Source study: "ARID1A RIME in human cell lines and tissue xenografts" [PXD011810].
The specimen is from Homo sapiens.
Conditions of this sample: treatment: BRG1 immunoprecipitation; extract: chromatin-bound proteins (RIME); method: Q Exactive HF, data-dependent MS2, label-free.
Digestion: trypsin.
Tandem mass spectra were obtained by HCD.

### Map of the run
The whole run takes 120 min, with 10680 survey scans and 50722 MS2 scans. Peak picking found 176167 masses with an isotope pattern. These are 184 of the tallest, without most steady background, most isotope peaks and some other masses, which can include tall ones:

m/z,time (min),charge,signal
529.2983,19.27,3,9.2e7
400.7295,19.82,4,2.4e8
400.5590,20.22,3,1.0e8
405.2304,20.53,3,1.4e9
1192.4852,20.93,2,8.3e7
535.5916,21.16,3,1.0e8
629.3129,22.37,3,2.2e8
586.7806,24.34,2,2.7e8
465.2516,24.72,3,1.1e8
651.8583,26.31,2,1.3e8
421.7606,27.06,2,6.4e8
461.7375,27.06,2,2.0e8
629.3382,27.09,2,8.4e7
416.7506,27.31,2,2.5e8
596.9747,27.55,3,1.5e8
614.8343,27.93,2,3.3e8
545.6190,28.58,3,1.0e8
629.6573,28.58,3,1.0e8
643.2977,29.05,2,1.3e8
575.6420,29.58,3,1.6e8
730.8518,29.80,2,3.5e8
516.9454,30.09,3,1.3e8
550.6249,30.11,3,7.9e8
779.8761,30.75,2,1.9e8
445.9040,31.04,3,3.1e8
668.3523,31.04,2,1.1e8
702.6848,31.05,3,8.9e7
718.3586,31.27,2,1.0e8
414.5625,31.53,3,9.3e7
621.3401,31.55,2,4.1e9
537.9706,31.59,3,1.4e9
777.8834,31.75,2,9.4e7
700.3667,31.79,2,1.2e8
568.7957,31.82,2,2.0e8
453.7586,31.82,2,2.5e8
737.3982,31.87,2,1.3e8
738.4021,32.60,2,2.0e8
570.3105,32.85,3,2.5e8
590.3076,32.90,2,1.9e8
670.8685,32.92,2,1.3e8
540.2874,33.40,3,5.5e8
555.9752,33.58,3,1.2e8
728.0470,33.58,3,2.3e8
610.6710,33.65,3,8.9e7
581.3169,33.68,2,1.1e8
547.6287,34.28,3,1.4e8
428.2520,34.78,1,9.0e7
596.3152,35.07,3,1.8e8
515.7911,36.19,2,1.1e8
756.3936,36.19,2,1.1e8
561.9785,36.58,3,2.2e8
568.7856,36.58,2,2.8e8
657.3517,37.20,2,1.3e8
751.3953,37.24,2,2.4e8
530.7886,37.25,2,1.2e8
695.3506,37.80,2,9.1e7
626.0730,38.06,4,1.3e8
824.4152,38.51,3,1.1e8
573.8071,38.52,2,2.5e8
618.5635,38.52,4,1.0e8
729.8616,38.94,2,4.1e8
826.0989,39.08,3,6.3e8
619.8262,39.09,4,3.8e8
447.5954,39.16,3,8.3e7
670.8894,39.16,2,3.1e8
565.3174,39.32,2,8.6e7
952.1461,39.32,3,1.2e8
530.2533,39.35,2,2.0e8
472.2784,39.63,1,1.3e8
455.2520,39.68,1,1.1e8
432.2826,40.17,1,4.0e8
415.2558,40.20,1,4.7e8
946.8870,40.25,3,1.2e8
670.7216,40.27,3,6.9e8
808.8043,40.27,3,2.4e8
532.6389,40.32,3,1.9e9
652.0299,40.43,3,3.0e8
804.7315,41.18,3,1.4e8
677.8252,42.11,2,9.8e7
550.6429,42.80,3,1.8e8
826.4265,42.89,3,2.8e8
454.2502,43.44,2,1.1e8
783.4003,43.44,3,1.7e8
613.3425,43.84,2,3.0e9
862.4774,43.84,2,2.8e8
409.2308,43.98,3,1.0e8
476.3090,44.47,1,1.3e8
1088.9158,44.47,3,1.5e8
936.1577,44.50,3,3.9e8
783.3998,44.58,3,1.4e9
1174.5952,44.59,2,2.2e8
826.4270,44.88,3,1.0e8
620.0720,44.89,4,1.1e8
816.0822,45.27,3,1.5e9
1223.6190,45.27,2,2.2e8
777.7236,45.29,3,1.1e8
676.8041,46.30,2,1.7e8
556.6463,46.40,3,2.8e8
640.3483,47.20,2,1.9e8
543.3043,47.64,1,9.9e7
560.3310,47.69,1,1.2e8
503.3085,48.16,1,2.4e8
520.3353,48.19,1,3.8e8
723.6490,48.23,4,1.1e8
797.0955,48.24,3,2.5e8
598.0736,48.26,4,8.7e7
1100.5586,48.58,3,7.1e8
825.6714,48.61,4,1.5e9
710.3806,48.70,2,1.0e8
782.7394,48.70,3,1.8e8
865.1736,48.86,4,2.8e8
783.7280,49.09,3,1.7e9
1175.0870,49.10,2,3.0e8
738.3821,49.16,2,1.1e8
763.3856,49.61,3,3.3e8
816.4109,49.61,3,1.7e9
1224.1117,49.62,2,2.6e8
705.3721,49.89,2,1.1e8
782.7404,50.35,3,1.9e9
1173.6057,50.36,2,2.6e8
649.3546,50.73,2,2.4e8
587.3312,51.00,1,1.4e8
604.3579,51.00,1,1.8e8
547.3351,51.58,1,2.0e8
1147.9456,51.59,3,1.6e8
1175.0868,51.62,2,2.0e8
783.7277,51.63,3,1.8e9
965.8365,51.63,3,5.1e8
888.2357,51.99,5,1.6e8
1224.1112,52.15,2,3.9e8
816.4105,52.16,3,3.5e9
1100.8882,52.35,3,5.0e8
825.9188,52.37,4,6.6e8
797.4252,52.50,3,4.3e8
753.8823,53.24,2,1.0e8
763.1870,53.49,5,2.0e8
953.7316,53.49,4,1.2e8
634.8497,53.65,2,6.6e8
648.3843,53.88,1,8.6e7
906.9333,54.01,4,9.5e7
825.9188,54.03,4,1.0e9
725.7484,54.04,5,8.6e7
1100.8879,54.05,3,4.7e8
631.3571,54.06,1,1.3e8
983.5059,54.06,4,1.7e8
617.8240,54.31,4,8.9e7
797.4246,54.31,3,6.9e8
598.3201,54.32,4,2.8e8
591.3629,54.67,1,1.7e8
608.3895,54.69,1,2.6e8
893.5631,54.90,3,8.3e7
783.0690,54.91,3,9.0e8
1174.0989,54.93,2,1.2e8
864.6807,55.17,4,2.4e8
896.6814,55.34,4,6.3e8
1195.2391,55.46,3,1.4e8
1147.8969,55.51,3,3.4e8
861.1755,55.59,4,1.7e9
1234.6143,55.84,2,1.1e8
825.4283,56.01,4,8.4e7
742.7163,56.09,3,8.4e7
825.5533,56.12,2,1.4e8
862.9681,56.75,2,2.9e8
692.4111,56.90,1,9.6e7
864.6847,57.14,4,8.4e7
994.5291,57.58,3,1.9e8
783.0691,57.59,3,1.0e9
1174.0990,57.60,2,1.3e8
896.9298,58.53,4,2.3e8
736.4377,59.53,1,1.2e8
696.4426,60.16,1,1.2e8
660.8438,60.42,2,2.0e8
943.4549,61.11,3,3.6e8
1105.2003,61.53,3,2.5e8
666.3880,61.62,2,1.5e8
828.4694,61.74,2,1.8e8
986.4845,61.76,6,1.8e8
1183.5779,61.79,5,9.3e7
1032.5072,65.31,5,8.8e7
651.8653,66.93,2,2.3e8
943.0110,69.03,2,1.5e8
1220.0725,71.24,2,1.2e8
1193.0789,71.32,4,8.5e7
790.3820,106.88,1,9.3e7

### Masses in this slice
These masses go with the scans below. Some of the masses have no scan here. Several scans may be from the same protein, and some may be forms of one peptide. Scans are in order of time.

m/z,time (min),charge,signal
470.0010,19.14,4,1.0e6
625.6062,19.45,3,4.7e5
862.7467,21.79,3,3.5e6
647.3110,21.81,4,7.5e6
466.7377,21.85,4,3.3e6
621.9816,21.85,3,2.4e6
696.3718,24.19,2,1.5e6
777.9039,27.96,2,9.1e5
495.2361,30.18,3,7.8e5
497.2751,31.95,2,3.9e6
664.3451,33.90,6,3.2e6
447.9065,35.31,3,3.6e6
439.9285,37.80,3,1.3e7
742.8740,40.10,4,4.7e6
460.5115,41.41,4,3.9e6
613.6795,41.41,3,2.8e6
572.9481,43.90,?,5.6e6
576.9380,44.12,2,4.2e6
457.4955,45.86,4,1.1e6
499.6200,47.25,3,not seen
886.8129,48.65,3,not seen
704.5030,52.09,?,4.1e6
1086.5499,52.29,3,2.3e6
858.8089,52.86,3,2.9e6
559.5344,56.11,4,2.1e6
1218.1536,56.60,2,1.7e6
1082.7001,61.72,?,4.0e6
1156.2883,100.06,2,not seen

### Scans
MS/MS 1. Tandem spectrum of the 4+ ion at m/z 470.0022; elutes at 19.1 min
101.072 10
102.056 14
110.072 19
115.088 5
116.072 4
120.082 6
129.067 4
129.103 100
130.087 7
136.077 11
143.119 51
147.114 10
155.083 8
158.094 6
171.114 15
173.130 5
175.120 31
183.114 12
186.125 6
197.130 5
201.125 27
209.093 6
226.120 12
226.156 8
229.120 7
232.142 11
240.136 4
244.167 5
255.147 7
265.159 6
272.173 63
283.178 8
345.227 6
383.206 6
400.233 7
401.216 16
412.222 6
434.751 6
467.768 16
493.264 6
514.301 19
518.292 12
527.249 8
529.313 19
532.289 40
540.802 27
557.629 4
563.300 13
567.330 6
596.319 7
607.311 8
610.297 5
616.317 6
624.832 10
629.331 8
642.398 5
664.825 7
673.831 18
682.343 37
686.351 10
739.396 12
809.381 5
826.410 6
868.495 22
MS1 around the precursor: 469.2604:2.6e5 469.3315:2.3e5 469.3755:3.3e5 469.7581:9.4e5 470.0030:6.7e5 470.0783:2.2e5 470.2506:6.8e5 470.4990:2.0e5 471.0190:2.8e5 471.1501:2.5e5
Candidates, best first:
* GPRPIREAGEQGDIEPR | 90%
Source protein: Ras GTPase-activating protein-binding protein 1 (G3BP1, Q13283)
Peak identities:
175.120: y1 +R
272.173: y2 +P
401.216: y3 +E
514.301: y4 +I
629.331: y5 +D
686.351: y6 +G
155.083: b2 +GP
467.768: b9++
532.289: b10++ +E
596.319: b11++ +Q
624.832: b12++ +G
682.343: b13++ +D
158.094: y1-NH3
255.147: y2-NH3
383.206: y3-H2O
616.317: b12-NH3++
673.831: b13-NH3++
567.330: internal PIREA
101.072: imm Q
102.056: imm E

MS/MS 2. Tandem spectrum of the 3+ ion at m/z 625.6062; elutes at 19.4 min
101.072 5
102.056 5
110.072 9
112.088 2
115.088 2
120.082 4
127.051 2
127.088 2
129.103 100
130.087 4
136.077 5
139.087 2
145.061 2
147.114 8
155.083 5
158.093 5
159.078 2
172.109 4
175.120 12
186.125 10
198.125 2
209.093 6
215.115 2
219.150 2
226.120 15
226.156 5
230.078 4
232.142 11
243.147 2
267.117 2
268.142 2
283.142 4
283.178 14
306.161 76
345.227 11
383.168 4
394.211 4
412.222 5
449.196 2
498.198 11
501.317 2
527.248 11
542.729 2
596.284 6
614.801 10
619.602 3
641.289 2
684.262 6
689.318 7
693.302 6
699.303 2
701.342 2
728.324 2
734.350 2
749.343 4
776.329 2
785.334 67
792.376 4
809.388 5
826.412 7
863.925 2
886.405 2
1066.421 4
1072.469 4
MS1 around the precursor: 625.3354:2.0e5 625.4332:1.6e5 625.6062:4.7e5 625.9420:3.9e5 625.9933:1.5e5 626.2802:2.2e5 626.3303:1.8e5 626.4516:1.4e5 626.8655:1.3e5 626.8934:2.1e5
Candidates, best first:
* (pyro)-QRDDGEGRGEVGSAGDMR | 90%
Source protein: Estrogen receptor (ESR1, P03372)
Peak identities:
175.120: y1 +R
306.161: y2 +M
693.302: y7
792.376: y8 +V
596.284: y12++
689.318: y14++ +GE
268.142: b2 +(pyro)-QR
383.168: b3 +D
498.198: b4 +D
684.262: b6 +GE
449.196: b8++ +GR
785.334: b16++
158.093: y1-NH3
1066.421: b10-NH3
776.329: b16-H2O++
619.602: p-H2O+++
127.051: internal GS-H2O
145.061: internal GS
159.078: internal SA
101.072: imm Q
102.056: imm E
112.088: imm R-NH3

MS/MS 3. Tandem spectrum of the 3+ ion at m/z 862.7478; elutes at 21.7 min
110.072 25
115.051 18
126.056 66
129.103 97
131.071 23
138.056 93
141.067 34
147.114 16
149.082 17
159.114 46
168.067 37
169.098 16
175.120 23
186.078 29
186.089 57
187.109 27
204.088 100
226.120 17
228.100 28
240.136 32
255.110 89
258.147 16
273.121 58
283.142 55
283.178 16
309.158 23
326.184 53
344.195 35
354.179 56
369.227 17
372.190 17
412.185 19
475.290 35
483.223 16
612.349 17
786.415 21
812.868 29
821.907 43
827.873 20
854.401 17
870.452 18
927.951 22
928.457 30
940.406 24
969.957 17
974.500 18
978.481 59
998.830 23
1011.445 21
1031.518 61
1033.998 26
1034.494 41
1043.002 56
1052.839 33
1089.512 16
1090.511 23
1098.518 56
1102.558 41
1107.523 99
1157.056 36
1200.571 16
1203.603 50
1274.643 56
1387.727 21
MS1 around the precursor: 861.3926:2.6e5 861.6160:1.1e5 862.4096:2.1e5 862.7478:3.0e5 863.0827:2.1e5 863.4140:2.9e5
Candidates, best first:
* GGASVEETDQSHLATAGSTSSHSLQK with an M+1 precursor | 99%
Source protein: Estrogen receptor (ESR1, P03372)
Peak identities:
147.114: y1 +K
475.290: y4 +SLQ
612.349: y5 +H
786.415: y7 +SS
974.500: y9 +ST
1031.518: y10 +G
1102.558: y11 +A
1203.603: y12 +T
1274.643: y13 +A
1387.727: y14 +L
927.951: y18++
978.481: y19++ +T
1043.002: y20++ +E
1107.523: y21++ +E
1157.056: y22++ +V
1200.571: y23++ +S
115.051: b2 +GG
186.089: b3 +A
273.121: b4 +S
372.190: b5 +V
129.103: y1-H2O
258.147: y2-NH3
1033.998: y20-H2O++
1034.494: y20-NH3++
1098.518: y21-H2O++
255.110: b4-H2O
354.179: b5-H2O
483.223: b6-H2O
344.195: a5
159.114: internal SV-CO
169.098: internal SV-H2O
187.109: internal SV
110.072: imm H
928.457: y18++ isotope

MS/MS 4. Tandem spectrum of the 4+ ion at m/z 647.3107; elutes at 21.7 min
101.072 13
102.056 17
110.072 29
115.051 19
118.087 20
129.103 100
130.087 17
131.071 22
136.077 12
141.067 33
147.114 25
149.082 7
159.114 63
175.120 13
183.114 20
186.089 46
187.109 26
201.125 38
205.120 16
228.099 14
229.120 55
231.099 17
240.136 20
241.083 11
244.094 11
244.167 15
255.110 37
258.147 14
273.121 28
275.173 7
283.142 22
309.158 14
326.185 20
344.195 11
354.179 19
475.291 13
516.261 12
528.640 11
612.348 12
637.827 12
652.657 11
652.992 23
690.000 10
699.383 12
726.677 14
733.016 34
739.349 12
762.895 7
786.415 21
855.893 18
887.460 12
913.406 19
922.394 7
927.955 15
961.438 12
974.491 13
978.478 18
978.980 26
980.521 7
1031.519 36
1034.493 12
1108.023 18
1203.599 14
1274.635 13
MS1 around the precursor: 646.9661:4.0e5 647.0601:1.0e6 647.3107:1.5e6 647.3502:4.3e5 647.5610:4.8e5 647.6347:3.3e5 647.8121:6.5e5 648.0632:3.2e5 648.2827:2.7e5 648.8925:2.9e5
Candidates, best first:
* GGASVEETDQSHLATAGSTSSHSLQK with an M+1 precursor | 99%
Source protein: Estrogen receptor (ESR1, P03372)
Peak identities:
147.114: y1 +K
275.173: y2 +Q
475.291: y4 +SL
612.348: y5 +H
699.383: y6 +S
786.415: y7 +S
887.460: y8 +T
974.491: y9 +S
1031.519: y10 +G
516.261: y10++
1203.599: y12 +TA
1274.635: y13 +A
637.827: y13++
762.895: y15++ +HL
927.955: y18++ +DQS
978.478: y19++ +T
652.657: y19+++
115.051: b2 +GG
186.089: b3 +A
273.121: b4 +S
129.103: y1-H2O
130.087: y1-NH3
258.147: y2-NH3
1034.493: y20-NH3++
255.110: b4-H2O
354.179: b5-H2O
101.072: imm Q
102.056: imm E
110.072: imm H
652.992: y19+++ isotope
978.980: y19++ isotope

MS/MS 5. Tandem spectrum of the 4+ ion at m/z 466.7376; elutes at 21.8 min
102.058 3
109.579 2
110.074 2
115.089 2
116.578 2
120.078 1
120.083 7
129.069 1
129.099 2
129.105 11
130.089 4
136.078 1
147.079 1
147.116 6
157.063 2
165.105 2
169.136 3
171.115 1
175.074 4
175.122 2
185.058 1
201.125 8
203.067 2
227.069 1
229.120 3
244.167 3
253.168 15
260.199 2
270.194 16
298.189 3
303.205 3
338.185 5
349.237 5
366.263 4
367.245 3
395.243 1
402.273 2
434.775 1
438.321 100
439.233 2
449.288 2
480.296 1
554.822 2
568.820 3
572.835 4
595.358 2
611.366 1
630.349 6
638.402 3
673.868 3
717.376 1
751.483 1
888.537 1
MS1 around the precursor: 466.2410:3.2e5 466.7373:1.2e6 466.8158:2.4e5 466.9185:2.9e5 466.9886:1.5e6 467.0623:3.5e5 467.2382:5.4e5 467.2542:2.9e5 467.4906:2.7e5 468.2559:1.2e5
Candidates, best first:
* VEDSSSN(deam)GQAHIHVVGVK | 99%
Source protein: AT-rich interactive domain-containing protein 2 (ARID2, Q68CP9)
Peak identities:
147.116: y1 +K
303.205: y3 +GV
402.273: y4 +V
638.402: y6 +HV
751.483: y7 +I
888.537: y8 +H
480.296: y9++ +A
572.835: y11++ +GQ
630.349: y12++ +N(deam)
673.868: y13++ +S
717.376: y14++ +S
229.120: b2 +VE
130.089: y1-NH3
201.125: a2
110.074: imm H

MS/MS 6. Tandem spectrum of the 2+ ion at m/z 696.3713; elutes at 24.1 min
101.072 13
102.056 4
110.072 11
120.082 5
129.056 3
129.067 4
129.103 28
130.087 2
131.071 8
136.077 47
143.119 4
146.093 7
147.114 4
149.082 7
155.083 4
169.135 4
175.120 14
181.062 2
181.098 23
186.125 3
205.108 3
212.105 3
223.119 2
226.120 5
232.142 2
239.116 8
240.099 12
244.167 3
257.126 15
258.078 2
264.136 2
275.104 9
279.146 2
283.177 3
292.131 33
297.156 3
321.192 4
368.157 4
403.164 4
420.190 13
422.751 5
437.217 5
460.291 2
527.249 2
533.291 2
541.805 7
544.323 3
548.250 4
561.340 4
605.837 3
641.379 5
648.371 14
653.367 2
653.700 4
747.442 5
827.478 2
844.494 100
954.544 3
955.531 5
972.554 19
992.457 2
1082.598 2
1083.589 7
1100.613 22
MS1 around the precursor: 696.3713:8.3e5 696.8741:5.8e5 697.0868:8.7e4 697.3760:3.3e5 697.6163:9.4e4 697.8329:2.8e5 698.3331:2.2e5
Candidates, best first:
* YQQQPVSTSVVR | 99%
Source protein: AT-rich interactive domain-containing protein 2 (ARID2, Q68CP9)
Peak identities:
175.120: y1 +R
460.291: y4 +SVV
561.340: y5 +T
648.371: y6 +S
747.442: y7 +V
844.494: y8 +P
422.751: y8++
972.554: y9 +Q
1100.613: y10 +Q
292.131: b2 +YQ
420.190: b3 +Q
548.250: b4 +Q
954.544: y9-H2O
955.531: y9-NH3
1082.598: y10-H2O
1083.589: y10-NH3
541.805: y10-H2O++
605.837: y11-H2O++
275.104: b2-NH3
403.164: b3-NH3
264.136: a2
226.120: internal QP
257.126: internal QQ
101.072: imm Q
136.077: imm Y

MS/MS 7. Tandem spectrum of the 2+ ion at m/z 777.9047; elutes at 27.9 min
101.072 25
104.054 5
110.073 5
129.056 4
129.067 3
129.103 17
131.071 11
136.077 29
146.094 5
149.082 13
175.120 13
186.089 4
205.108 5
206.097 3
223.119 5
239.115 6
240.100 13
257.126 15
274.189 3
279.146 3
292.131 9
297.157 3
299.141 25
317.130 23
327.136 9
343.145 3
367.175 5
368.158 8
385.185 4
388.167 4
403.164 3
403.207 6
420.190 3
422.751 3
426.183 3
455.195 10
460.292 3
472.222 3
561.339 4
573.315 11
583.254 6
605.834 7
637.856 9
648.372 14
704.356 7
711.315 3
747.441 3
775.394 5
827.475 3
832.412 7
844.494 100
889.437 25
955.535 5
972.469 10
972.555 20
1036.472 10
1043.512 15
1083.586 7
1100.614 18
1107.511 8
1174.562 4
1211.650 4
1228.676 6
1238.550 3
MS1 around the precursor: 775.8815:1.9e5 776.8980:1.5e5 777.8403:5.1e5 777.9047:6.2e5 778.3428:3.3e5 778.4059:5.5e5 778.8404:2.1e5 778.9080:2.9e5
Against scan 6, this peptide measures about 163.07 Da heavier. The peaks in common include that scan's y4, y5, y6, y7, y8, y8++, y9 and y10. Shifted by that mass: that scan's b2 to 455.195 (b3 here), b3 to 583.254 (b4 here), b4 to 711.315 (b5 here).
Candidates, best first:
* YYQQQPVSTSVVR | 99%
Source protein: AT-rich interactive domain-containing protein 2 (ARID2, Q68CP9)
Peak identities:
175.120: y1 +R
274.189: y2 +V
460.292: y4 +SV
561.339: y5 +T
648.372: y6 +S
747.441: y7 +V
844.494: y8 +P
422.751: y8++
972.555: y9 +Q
1100.614: y10 +Q
1228.676: y11 +Q
327.136: b2 +YY
455.195: b3 +Q
583.254: b4 +Q
711.315: b5 +Q
827.475: y8-NH3
955.535: y9-NH3
1083.586: y10-NH3
1211.650: y11-NH3
605.834: y11-H2O++
299.141: a2
257.126: internal QQ
292.131: internal YQ
385.185: internal QQQ
420.190: internal YQQ
101.072: imm Q
136.077: imm Y

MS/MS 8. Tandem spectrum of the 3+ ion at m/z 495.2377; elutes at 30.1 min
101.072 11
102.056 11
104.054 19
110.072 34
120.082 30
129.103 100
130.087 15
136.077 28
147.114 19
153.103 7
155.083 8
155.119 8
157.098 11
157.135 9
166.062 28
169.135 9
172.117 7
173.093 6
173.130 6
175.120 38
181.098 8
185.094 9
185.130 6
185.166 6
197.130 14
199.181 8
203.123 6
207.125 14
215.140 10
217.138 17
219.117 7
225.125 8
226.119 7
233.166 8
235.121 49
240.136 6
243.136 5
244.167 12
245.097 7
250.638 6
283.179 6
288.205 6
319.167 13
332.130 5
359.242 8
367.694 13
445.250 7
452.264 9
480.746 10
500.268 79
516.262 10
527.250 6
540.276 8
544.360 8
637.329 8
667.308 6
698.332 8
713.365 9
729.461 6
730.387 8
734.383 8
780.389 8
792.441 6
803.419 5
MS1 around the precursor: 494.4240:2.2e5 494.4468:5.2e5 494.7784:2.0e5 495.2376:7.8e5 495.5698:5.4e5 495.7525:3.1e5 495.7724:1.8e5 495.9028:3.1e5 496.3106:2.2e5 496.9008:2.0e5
Candidates, best first:
* SPM(ox)VGFDPHPPMR | 98%
Source protein: Isoform 3 of Transducin-like enhancer protein 3 (TLE3, Q04726-3) (or a close relative)
Peak identities:
175.120: y1 +R
500.268: y4 +PPM
250.638: y4++
637.329: y5 +H
319.167: y5++
734.383: y6 +P
367.694: y6++
527.250: y9++ +GFD
185.094: b2 +SP
332.130: b3 +M(ox)
157.098: a2
104.054: imm M
110.072: imm H
120.082: imm F

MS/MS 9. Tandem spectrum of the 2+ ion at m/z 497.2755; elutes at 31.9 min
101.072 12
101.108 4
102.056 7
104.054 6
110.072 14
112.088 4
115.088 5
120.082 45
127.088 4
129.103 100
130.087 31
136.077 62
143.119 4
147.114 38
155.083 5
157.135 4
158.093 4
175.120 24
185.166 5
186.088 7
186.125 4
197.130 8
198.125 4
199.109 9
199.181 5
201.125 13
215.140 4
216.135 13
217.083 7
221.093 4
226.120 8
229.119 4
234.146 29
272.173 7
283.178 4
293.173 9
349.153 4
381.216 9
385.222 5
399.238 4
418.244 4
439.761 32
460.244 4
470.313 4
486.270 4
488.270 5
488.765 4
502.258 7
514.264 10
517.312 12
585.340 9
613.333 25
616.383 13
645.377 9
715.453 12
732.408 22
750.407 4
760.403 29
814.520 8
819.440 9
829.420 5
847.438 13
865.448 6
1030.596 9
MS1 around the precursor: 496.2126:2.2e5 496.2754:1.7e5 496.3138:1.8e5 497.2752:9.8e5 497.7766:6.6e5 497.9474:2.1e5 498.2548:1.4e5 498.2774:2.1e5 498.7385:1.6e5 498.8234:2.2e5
Candidates, best first:
* DLREVFSK | 99%
Source protein: Transformer-2 protein homolog beta (TRA2B, P62995)
Peak identities:
147.114: y1 +K
234.146: y2 +S
381.216: y3 +F
439.761: y7++
229.119: b2 +DL
385.222: b3 +R
514.264: b4 +E
613.333: b5 +V
760.403: b6 +F
847.438: b7 +S
129.103: y1-H2O
130.087: y1-NH3
216.135: y2-H2O
829.420: b7-H2O
201.125: a2
486.270: a4
585.340: a5
732.408: a6
819.440: a7
488.270: p-H2O++
488.765: p-NH3++
399.238: internal LRE
101.108: imm K
102.056: imm E
112.088: imm R-NH3
120.082: imm F

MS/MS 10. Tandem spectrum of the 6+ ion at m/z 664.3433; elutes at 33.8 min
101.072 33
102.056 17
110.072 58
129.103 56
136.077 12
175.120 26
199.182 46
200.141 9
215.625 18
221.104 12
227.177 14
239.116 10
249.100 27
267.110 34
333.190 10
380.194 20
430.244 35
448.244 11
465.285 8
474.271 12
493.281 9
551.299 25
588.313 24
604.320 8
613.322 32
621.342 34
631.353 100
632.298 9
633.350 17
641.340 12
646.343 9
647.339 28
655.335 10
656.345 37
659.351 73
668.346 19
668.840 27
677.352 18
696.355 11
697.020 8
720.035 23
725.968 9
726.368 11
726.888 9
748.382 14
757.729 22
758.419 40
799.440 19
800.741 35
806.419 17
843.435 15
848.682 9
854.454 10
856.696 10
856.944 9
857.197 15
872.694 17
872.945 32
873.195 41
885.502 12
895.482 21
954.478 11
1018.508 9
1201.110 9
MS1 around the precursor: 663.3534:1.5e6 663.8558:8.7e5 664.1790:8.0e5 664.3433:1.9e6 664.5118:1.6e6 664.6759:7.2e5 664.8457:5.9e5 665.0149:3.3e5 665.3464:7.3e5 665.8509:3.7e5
Candidates, best first:
* LIEHPSSSHQM(ox)LSEIRPQAIEQVQTQTHVASAPASR with an M+1 precursor | 60%
* LIEHPSSSHQM(ox)LSEIRPQ(deam)AIEQVQTQTHVASAPASR | 20%
* LIEHPSSSHQM(ox)LSEIRPQAIEQ(deam)VQTQTHVASAPASR | 5%
* something unlisted | 15%
Source protein: AT-rich interactive domain-containing protein 2 (ARID2, Q68CP9)
Peak identities for the first candidate:
175.120: y1 +R
333.190: y3 +AS
430.244: y4 +P
215.625: y4++
588.313: y6 +SA
659.351: y7 +A
758.419: y8 +V
895.482: y9 +H
448.244: y9++
613.322: y12++ +TQT
677.352: y13++ +Q
726.888: y14++ +V
227.177: b2 +LI
493.281: b4 +EH
632.298: b11++
696.355: b18+++
720.035: b19+++ +A
757.729: b20+++ +I
800.741: b21+++ +E
843.435: b22+++ +Q
641.340: y7-H2O
604.320: y12-H2O++
668.346: y13-H2O++
668.840: y13-NH3++
199.182: a2
465.285: a4
221.104: internal TH-H2O
239.116: internal TH
249.100: internal EH-H2O
267.110: internal EH
380.194: internal IEH
101.072: imm Q
102.056: imm E
110.072: imm H

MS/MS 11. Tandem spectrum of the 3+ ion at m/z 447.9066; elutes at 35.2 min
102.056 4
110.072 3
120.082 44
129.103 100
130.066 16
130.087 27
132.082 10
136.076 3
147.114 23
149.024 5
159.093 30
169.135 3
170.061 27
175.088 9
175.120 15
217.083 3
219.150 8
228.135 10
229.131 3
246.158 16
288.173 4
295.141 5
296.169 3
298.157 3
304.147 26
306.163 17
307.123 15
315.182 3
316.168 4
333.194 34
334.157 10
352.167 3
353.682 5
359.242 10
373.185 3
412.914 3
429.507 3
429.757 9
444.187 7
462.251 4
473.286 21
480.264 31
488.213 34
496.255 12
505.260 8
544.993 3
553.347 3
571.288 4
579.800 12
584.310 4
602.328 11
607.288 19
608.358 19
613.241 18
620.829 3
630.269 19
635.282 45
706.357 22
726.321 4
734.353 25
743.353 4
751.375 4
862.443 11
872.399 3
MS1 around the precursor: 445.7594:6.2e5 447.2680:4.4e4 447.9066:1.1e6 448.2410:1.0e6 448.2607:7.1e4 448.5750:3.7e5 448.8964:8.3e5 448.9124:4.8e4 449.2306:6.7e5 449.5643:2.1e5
Candidates, best first:
* TDRDFVKFWK | 99%
Source protein: AT-rich interactive domain-containing protein 2 (ARID2, Q68CP9)
Peak identities:
147.114: y1 +K
333.194: y2 +W
480.264: y3 +F
608.358: y4 +K
620.829: y9++
217.083: b2 +TD
373.185: b3 +R
488.213: b4 +D
635.282: b5 +F
734.353: b6 +V
862.443: b7 +K
505.260: b8++ +F
129.103: y1-H2O
130.087: y1-NH3
315.182: y2-H2O
316.168: y2-NH3
462.251: y3-H2O
296.169: y4-NH3++
496.255: b8-H2O++
607.288: a5
706.357: a6
306.163: internal FW-CO
334.157: internal FW
120.082: imm F
159.093: imm W
Likely interfering peptide: WGRDDIENIAR, charge 3, m/z 448.90; its peaks: y1 175.120, y2 246.158, y3 359.242, y4 473.286, y5 602.328, b5 630.269, b6 743.353, b7 872.399

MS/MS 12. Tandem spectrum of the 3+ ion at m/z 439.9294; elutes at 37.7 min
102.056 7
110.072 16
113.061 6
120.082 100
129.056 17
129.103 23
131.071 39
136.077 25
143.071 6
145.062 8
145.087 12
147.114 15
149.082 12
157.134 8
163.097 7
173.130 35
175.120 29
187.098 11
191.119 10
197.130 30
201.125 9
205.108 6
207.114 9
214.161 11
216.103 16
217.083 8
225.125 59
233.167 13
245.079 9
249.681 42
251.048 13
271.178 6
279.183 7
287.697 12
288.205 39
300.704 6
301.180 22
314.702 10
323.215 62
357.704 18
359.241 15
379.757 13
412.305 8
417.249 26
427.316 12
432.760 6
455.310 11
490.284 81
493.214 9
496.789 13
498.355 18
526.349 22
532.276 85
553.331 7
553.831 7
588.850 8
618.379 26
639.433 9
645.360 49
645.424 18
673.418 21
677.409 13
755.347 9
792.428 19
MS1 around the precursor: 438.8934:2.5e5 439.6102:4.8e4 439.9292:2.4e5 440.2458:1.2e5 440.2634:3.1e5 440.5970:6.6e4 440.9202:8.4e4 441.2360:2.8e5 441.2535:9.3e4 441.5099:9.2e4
Candidates, best first:
* RKGLAFLDELR | 99%
Source protein: AT-rich interactive domain-containing protein 2 (ARID2, Q68CP9)
Peak identities:
175.120: y1 +R
288.205: y2 +L
417.249: y3 +E
532.276: y4 +D
645.360: y5 +L
792.428: y6 +F
455.310: b4
526.349: b5 +A
673.418: b6 +F
271.178: y2-NH3
427.316: a4
498.355: a5
645.424: a6
102.056: imm E
120.082: imm F

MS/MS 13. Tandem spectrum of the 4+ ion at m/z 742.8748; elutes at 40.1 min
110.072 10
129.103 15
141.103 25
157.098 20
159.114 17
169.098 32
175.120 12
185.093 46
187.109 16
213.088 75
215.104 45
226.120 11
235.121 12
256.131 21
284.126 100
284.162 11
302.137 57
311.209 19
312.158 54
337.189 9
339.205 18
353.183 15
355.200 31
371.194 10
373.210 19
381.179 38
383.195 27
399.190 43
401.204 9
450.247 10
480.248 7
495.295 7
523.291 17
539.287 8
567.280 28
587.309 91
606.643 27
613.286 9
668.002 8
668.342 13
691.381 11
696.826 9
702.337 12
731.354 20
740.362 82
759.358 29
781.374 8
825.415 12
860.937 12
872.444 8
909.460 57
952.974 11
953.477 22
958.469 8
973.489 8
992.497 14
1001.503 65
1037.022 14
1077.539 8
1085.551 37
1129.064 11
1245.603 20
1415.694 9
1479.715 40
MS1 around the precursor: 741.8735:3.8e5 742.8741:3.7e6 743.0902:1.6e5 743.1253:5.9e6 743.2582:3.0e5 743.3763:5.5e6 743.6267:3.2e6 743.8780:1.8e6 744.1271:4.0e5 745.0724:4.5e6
Candidates, best first:
* VDSVPDVSPAPSPAGIPHGSQTIGN(deam)HFQR | 99%
Source protein: AT-rich interactive domain-containing protein 2 (ARID2, Q68CP9)
Peak identities:
175.120: y1 +R
450.247: y3 +FQ
587.309: y4 +H
702.337: y5 +N(deam)
759.358: y6 +G
872.444: y7 +I
973.489: y8 +T
1245.603: y11 +GSQ
1479.715: y13 +PH
740.362: y13++
825.415: y15++ +GI
860.937: y16++ +A
909.460: y17++ +P
606.643: y17+++
952.974: y18++ +S
1001.503: y19++ +P
668.002: y19+++
1037.022: y20++ +A
1085.551: y21++ +P
1129.064: y22++ +S
215.104: b2 +VD
302.137: b3 +S
401.204: b4 +V
613.286: b6 +PD
731.354: y13-H2O++
992.497: y19-H2O++
284.126: b3-H2O
383.195: b4-H2O
480.248: b5-H2O
781.374: b8-H2O
187.109: a2
373.210: a4
141.103: internal PA-CO
157.098: internal SP-CO
169.098: internal PA
185.093: internal SP
213.088: internal PD
226.120: internal PAG
235.121: internal PH
256.131: internal SPA
284.162: internal SVP
312.158: internal VPD
339.205: internal PAGI
353.183: internal SPAP
355.200: internal VSPA
399.190: internal DSVP
523.291: internal PSPAGI
567.280: internal PDVSPA
110.072: imm H
668.342: y19+++ isotope
953.477: y18++ isotope

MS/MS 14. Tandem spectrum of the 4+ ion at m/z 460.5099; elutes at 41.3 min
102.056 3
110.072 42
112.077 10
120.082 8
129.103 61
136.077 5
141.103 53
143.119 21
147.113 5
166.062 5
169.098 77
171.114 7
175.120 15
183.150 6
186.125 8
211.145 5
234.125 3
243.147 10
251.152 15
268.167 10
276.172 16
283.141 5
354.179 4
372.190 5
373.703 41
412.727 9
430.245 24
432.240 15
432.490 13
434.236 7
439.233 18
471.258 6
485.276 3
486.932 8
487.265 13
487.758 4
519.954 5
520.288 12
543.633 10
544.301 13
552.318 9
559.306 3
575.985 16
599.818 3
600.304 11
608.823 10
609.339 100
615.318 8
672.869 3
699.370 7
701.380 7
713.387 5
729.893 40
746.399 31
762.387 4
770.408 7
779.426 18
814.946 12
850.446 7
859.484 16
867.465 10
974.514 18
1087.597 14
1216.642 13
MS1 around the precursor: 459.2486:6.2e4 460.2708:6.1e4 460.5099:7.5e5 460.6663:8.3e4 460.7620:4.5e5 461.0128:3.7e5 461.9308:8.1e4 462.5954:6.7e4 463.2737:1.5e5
Candidates, best first:
* IPAVGGKELDLHGLYTR | 99%
Source protein: AT-rich interactive domain-containing protein 2 (ARID2, Q68CP9)
Peak identities:
175.120: y1 +R
276.172: y2 +T
439.233: y3 +Y
552.318: y4 +L
609.339: y5 +G
746.399: y6 +H
373.703: y6++
859.484: y7 +L
430.245: y7++
974.514: y8 +D
487.758: y8++
1087.597: y9 +L
544.301: y9++
1216.642: y10 +E
608.823: y10++
672.869: y11++ +K
701.380: y12++ +G
729.893: y13++ +G
486.932: y13+++
779.426: y14++ +V
519.954: y14+++
814.946: y15++ +A
543.633: y15+++
575.985: y16+++ +P
432.240: y16++++
211.145: b2 +IP
599.818: y10-H2O++
600.304: y10-NH3++
183.150: a2
141.103: internal PA-CO
143.119: internal AV-CO
169.098: internal PA
171.114: internal AV
186.125: internal GK
243.147: internal GGK
251.152: internal LH
268.167: internal PAV
372.190: internal GGKE
102.056: imm E
110.072: imm H
136.077: imm Y
432.490: y16++++ isotope
487.265: y13+++ isotope

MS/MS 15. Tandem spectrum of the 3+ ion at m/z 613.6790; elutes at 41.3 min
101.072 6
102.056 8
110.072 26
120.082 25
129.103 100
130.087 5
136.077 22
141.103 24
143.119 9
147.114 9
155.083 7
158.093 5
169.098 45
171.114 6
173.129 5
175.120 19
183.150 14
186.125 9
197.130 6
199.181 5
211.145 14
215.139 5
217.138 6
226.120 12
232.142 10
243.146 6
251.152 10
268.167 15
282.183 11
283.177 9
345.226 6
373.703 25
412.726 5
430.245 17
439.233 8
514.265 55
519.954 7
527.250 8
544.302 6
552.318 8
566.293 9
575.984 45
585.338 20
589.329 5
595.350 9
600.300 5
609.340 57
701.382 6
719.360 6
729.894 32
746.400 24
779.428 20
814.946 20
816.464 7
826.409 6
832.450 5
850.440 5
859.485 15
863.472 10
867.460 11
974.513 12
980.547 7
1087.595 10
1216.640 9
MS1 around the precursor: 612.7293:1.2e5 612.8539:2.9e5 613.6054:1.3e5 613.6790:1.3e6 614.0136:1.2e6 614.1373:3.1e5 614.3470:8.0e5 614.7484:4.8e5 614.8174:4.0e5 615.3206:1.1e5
The same neutral mass as scan 14, in a different charge state and at about the same time. Recurring here: that scan's y9++, y10, y12++, y13++, y14++, y14+++, y15++ and y16+++.
Candidates, best first:
* IPAVGGKELDLHGLYTR | 99%
Source protein: AT-rich interactive domain-containing protein 2 (ARID2, Q68CP9)
Peak identities:
175.120: y1 +R
439.233: y3 +YT
552.318: y4 +L
609.340: y5 +G
746.400: y6 +H
373.703: y6++
859.485: y7 +L
430.245: y7++
974.513: y8 +D
1087.595: y9 +L
544.302: y9++
1216.640: y10 +E
701.382: y12++ +GK
729.894: y13++ +G
779.428: y14++ +V
519.954: y14+++
814.946: y15++ +A
863.472: y16++ +P
575.984: y16+++
211.145: b2 +IP
282.183: b3 +A
980.547: b10
158.093: y1-NH3
183.150: a2
141.103: internal PA-CO
143.119: internal AV-CO
169.098: internal PA
171.114: internal AV
186.125: internal GK
243.146: internal GGK
251.152: internal LH
268.167: internal PAV
102.056: imm E
110.072: imm H
136.077: imm Y

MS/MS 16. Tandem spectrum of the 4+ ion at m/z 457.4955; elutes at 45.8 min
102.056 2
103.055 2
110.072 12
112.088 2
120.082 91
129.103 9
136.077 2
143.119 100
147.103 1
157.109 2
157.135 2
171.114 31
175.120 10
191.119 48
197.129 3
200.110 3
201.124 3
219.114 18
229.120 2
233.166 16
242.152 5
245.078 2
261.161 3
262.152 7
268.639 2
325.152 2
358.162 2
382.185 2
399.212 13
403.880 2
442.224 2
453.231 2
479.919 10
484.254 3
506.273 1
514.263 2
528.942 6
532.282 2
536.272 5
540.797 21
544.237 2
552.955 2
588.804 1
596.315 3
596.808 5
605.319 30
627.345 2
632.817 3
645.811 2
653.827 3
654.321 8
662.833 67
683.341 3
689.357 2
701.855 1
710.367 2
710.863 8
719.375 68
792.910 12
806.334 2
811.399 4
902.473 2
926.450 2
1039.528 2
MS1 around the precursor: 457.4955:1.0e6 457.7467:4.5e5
Candidates, best first:
* GLAFLDELRQFHHSR with an M+1 precursor | 99%
Source protein: AT-rich interactive domain-containing protein 2 (ARID2, Q68CP9)
Peak identities:
175.120: y1 +R
262.152: y2 +S
399.212: y3 +H
200.110: y3++
536.272: y4 +H
268.639: y4++
683.341: y5 +F
811.399: y6 +Q
484.254: y7++ +R
540.797: y8++ +L
605.319: y9++ +E
403.880: y9+++
662.833: y10++ +D
442.224: y10+++
719.375: y11++ +L
479.919: y11+++
792.910: y12++ +F
528.942: y12+++
171.114: b2 +GL
242.152: b3 +A
157.109: y1-H2O
382.185: y3-NH3
532.282: y8-NH3++
596.315: y9-H2O++
596.808: y9-NH3++
653.827: y10-H2O++
654.321: y10-NH3++
710.367: y11-H2O++
710.863: y11-NH3++
143.119: a2
191.119: internal AF-CO
201.124: internal LD-CO
219.114: internal AF
229.120: internal LD
233.166: internal FL-CO
245.078: internal DE
261.161: internal FL
358.162: internal LDE
514.263: internal DELR
102.056: imm E
110.072: imm H
112.088: imm R-NH3
120.082: imm F

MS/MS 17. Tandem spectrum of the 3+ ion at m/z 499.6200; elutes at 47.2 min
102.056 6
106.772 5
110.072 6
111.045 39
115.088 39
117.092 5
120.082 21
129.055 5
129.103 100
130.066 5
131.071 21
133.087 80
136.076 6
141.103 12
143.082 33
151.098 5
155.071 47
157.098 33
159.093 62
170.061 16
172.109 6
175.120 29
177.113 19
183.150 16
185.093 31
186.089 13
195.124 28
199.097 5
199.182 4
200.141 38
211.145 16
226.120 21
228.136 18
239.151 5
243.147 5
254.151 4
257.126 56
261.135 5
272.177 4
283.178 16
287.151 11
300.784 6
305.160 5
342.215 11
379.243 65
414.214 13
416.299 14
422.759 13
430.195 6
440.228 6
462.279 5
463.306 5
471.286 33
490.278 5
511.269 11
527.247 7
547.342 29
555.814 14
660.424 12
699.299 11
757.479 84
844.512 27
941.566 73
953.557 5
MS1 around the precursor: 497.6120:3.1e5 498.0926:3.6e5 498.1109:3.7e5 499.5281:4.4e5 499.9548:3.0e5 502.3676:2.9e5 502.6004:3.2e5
Candidates, best first:
* AANLWPSPLMIKR | 99%
Source protein: Estrogen receptor (ESR1, P03372)
Peak identities:
175.120: y1 +R
416.299: y3 +IK
547.342: y4 +M
660.424: y5 +L
757.479: y6 +P
379.243: y6++
844.512: y7 +S
422.759: y7++
941.566: y8 +P
471.286: y8++
143.082: b2 +AA
257.126: b3 +N
200.141: y3-NH3++
462.279: y8-H2O++
555.814: y9-NH3++
115.088: a2
157.098: internal PS-CO
183.150: internal PL-CO
185.093: internal PS
186.089: internal AN
211.145: internal PL
228.136: internal NL
414.214: internal NLW
511.269: internal NLWP
159.093: imm W

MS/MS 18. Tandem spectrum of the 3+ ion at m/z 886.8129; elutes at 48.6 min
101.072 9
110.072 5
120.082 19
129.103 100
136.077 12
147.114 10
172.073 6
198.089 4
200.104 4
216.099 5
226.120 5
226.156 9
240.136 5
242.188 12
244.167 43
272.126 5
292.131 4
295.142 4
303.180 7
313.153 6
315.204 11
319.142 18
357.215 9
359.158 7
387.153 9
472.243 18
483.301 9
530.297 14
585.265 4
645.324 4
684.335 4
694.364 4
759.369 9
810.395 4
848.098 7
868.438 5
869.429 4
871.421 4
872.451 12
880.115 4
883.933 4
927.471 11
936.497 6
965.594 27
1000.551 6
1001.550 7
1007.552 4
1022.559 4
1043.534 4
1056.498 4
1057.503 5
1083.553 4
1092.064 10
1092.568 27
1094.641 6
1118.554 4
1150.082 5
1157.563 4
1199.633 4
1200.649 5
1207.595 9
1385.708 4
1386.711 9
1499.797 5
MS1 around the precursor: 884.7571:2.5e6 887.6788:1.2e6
Candidates, best first:
* ASGMALLHQIQGNELEPLNRPQLK with an M+1 precursor | 85%
* something unlisted | 15%
Source protein: Estrogen receptor (ESR1, P03372)
Peak identities:
147.114: y1 +K
965.594: y8
483.301: y8++
1094.641: y9 +E
1007.552: y17++
216.099: b3 +ASG
1022.559: b10
1199.633: b22++
129.103: y1-H2O
242.188: y2-H2O
198.089: b3-H2O
101.072: imm Q
110.072: imm H

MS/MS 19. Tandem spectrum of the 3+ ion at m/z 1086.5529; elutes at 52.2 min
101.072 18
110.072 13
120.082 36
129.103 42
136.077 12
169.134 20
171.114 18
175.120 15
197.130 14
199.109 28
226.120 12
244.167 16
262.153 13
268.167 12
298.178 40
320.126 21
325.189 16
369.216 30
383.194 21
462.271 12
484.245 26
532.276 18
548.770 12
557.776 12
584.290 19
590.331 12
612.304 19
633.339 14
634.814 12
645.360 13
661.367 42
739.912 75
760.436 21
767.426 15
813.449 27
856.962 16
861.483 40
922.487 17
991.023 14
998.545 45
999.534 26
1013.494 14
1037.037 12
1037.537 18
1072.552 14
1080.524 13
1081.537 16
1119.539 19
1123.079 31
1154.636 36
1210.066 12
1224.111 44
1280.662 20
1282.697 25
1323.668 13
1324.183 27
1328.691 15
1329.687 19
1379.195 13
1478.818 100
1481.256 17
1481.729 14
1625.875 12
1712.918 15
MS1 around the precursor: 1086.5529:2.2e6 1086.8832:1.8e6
Candidates, best first:
* TPVAN(deam)QSSNLTATQMSFPVQGVHTVAQTVSR | 95%
Source protein: AT-rich interactive domain-containing protein 2 (ARID2, Q68CP9)
Peak identities:
175.120: y1 +R
262.153: y2 +S
462.271: y4 +TV
590.331: y5 +Q
661.367: y6 +A
760.436: y7 +V
861.483: y8 +T
998.545: y9 +H
1154.636: y11 +GV
1282.697: y12 +Q
1478.818: y14 +PV
739.912: y14++
1625.875: y15 +F
813.449: y15++
1712.918: y16 +S
856.962: y16++
922.487: y17++ +M
1037.037: y19++ +TQ
1072.552: y20++ +A
1123.079: y21++ +T
1323.668: y25++
199.109: b2 +TP
298.178: b3 +V
369.216: b4 +A
484.245: b5 +N(deam)
612.304: b6 +Q
1013.494: b10
633.339: y12-NH3++
1379.195: y26-NH3++
171.114: a2
169.134: internal PV-CO
197.130: internal PV
268.167: internal PVA
325.189: internal PVQ
383.194: internal PVAN(deam)
101.072: imm Q
110.072: imm H
120.082: imm F
1037.537: y19++ isotope

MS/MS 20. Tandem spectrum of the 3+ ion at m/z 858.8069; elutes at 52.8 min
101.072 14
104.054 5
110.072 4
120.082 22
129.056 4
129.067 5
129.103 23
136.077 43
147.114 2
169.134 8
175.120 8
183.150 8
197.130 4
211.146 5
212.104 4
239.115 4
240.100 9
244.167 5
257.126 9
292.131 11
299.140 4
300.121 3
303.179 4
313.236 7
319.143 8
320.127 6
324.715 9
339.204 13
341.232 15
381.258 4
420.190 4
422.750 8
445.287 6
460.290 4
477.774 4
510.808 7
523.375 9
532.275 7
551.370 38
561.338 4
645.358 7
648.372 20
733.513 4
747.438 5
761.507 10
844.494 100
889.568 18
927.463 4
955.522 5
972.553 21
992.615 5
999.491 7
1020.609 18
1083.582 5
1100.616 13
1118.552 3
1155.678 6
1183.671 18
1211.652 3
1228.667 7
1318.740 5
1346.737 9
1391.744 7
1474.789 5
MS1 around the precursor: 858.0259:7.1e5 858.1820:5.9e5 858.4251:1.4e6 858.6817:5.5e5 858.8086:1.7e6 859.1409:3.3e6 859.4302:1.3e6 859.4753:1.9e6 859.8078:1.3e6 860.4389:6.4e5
Against scan 7, this peptide measures about 1019.60 Da heavier. The peaks in common include scan 7's y5, y6, y7, y8, y8++, y9, y10 and y11. Shifted by that mass: scan 7's b2 to 1346.737 (b11 here), b3 to 1474.789 (b12 here).
Candidates, best first:
* RAIPLPIQMYYQQQPVSTSVVR | 99%
Source protein: AT-rich interactive domain-containing protein 2 (ARID2, Q68CP9)
Peak identities:
175.120: y1 +R
460.290: y4 +SVV
561.338: y5 +T
648.372: y6 +S
747.438: y7 +V
844.494: y8 +P
422.750: y8++
972.553: y9 +Q
1100.616: y10 +Q
1228.667: y11 +Q
1391.744: y12 +Y
341.232: b3 +RAI
551.370: b5 +PL
324.715: b6++ +P
761.507: b7 +I
381.258: b7++
889.568: b8 +Q
445.287: b8++
1020.609: b9 +M
510.808: b9++
1183.671: b10 +Y
1346.737: b11 +Y
1474.789: b12 +Q
955.522: y9-NH3
477.774: y9-H2O++
1083.582: y10-NH3
1211.652: y11-NH3
313.236: a3
523.375: a5
733.513: a7
992.615: a9
1155.678: a10
1318.740: a11
169.134: internal PV-CO
183.150: internal IP-CO
197.130: internal PV
211.146: internal IP
257.126: internal QQ
292.131: internal YQ
339.204: internal PIQ
420.190: internal YQQ
101.072: imm Q
104.054: imm M
136.077: imm Y

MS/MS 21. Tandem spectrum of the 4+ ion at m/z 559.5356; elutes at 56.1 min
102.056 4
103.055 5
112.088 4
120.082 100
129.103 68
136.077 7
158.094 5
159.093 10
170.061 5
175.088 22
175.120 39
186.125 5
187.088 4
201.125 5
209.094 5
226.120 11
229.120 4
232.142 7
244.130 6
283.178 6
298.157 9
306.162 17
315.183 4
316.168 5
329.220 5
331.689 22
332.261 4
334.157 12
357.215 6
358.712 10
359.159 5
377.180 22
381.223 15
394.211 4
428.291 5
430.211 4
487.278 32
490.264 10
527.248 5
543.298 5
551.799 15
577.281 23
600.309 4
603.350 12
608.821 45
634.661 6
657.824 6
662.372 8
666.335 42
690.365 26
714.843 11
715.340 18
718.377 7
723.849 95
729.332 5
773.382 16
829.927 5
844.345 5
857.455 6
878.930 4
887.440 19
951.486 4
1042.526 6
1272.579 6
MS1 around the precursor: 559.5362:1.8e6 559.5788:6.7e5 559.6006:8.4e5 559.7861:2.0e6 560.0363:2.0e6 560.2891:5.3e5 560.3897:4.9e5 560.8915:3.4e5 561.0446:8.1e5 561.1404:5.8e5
Candidates, best first:
* FWKDIVDDNEVRDLISDR | 99%
Source protein: AT-rich interactive domain-containing protein 2 (ARID2, Q68CP9)
Peak identities:
175.120: y1 +R
377.180: y3 +SD
490.264: y4 +I
603.350: y5 +L
718.377: y6 +D
487.278: y8++ +VR
551.799: y9++ +E
608.821: y10++ +N
666.335: y11++ +D
723.849: y12++ +D
773.382: y13++ +V
829.927: y14++ +I
887.440: y15++ +D
951.486: y16++ +K
634.661: y16+++
334.157: b2 +FW
577.281: b4 +KD
690.365: b5 +I
158.094: y1-NH3
857.455: y7-NH3
600.309: y10-NH3++
657.824: y11-NH3++
714.843: y12-H2O++
715.340: y12-NH3++
878.930: y15-NH3++
306.162: a2
662.372: a5
201.125: internal IS
229.120: internal DI
244.130: internal KD
315.183: internal WK
357.215: internal KDI
430.211: internal WKD
543.298: internal WKDI
102.056: imm E
112.088: imm R-NH3
120.082: imm F
159.093: imm W

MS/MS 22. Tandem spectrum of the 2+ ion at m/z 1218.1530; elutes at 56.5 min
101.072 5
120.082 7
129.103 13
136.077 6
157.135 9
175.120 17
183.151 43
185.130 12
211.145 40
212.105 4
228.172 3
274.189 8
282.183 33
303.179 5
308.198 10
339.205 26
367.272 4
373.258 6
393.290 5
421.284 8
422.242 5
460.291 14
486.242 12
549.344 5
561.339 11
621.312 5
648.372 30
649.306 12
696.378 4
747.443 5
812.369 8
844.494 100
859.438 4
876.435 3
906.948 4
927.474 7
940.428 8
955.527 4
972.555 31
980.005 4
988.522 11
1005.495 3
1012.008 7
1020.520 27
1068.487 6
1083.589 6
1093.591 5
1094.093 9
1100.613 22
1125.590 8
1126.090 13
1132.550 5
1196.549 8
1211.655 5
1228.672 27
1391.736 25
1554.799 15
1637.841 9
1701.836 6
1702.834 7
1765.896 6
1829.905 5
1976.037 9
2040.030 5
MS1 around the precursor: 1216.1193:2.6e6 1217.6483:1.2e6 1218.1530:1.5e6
Candidates, best first:
* AIPLPIQM(ox)YYQQQPVSTSVVR with an M+1 precursor | 99%
Source protein: AT-rich interactive domain-containing protein 2 (ARID2, Q68CP9)
Peak identities:
175.120: y1 +R
274.189: y2 +V
373.258: y3 +V
460.291: y4 +S
561.339: y5 +T
648.372: y6 +S
747.443: y7 +V
844.494: y8 +P
972.555: y9 +Q
1100.613: y10 +Q
1228.672: y11 +Q
1391.736: y12 +Y
696.378: y12++
1554.799: y13 +Y
1701.836: y14 +M(ox)
1829.905: y15 +Q
2040.030: y17 +PI
1020.520: y17++
1125.590: y19++ +PL
185.130: b2 +AI
282.183: b3 +P
955.527: y9-NH3
1083.589: y10-NH3
1211.655: y11-NH3
1637.841: y14-CH4SO
1765.896: y15-CH4SO
1976.037: y17-CH4SO
988.522: y17-CH4SO++
1012.008: y17-NH3++
1093.591: y19-CH4SO++
157.135: a2
183.151: internal IP-CO
211.145: internal IP
308.198: internal PLP
339.205: internal PIQ
421.284: internal IPLP
486.242: internal PIQM(ox)
549.344: internal PLPIQ
649.306: internal PIQM(ox)Y
812.369: internal PIQM(ox)YY
101.072: imm Q
136.077: imm Y
1094.093: y19-CH4SO++ isotope
1126.090: y19++ isotope
1702.834: y14 isotope

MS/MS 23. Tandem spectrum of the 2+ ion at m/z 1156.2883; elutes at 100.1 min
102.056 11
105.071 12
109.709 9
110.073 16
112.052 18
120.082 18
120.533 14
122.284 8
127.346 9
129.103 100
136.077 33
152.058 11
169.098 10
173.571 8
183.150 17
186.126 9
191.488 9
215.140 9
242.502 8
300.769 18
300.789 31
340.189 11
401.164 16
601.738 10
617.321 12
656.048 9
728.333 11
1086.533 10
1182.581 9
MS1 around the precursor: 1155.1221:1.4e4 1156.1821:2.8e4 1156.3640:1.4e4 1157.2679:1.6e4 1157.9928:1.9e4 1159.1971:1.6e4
Candidates, best first: unassigned

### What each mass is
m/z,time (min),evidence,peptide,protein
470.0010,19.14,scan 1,GPRPIREAGEQGDIEPR,G3BP1
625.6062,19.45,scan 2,(pyro)-QRDDGEGRGEVGSAGDMR,ESR1
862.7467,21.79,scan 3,GGASVEETDQSHLATAGSTSSHSLQK with an M+1 precursor,ESR1
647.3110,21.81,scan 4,GGASVEETDQSHLATAGSTSSHSLQK with an M+1 precursor,ESR1
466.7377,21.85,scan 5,VEDSSSN(deam)GQAHIHVVGVK,ARID2
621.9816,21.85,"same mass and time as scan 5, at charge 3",VEDSSSN(deam)GQAHIHVVGVK,ARID2
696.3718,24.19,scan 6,YQQQPVSTSVVR,ARID2
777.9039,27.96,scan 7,YYQQQPVSTSVVR,ARID2
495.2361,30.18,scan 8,SPM(ox)VGFDPHPPMR,TLE3 (or a close relative)
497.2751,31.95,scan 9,DLREVFSK,TRA2B
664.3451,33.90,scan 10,LIEHPSSSHQM(ox)LSEIRPQAIEQVQTQTHVASAPASR with an M+1 precursor (modification uncertain),ARID2
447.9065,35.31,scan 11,TDRDFVKFWK,ARID2
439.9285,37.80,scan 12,RKGLAFLDELR,ARID2
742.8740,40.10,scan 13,VDSVPDVSPAPSPAGIPHGSQTIGN(deam)HFQR,ARID2
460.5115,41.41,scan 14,IPAVGGKELDLHGLYTR,ARID2
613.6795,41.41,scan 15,IPAVGGKELDLHGLYTR,ARID2
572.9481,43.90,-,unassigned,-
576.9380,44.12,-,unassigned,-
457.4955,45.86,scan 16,GLAFLDELRQFHHSR with an M+1 precursor,ARID2
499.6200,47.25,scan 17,AANLWPSPLMIKR,ESR1
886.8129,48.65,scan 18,ASGMALLHQIQGNELEPLNRPQLK with an M+1 precursor,ESR1
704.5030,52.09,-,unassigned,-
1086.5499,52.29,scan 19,TPVAN(deam)QSSNLTATQMSFPVQGVHTVAQTVSR,ARID2
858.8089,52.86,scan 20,RAIPLPIQMYYQQQPVSTSVVR,ARID2
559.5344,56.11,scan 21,FWKDIVDDNEVRDLISDR,ARID2
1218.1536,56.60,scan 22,AIPLPIQM(ox)YYQQQPVSTSVVR with an M+1 precursor,ARID2
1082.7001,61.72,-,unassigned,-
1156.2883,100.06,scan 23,unassigned,-

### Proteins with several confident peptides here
- Scans 2, 3, 4, 17 and 18: 4 peptides of Estrogen receptor (ESR1, P03372). These scans cover residues 9-32, 270-300 and 556-581 of its 595 residues.
- Scans 5, 6, 7, 10, 11, 12, 13, 14, 15, 16, 19, 20, 21 and 22: 13 peptides of AT-rich interactive domain-containing protein 2 (ARID2, Q68CP9). These scans cover residues 14-30, 37-53, 229-253, 467-502, 583-600 and 602-683 of its 1835 residues.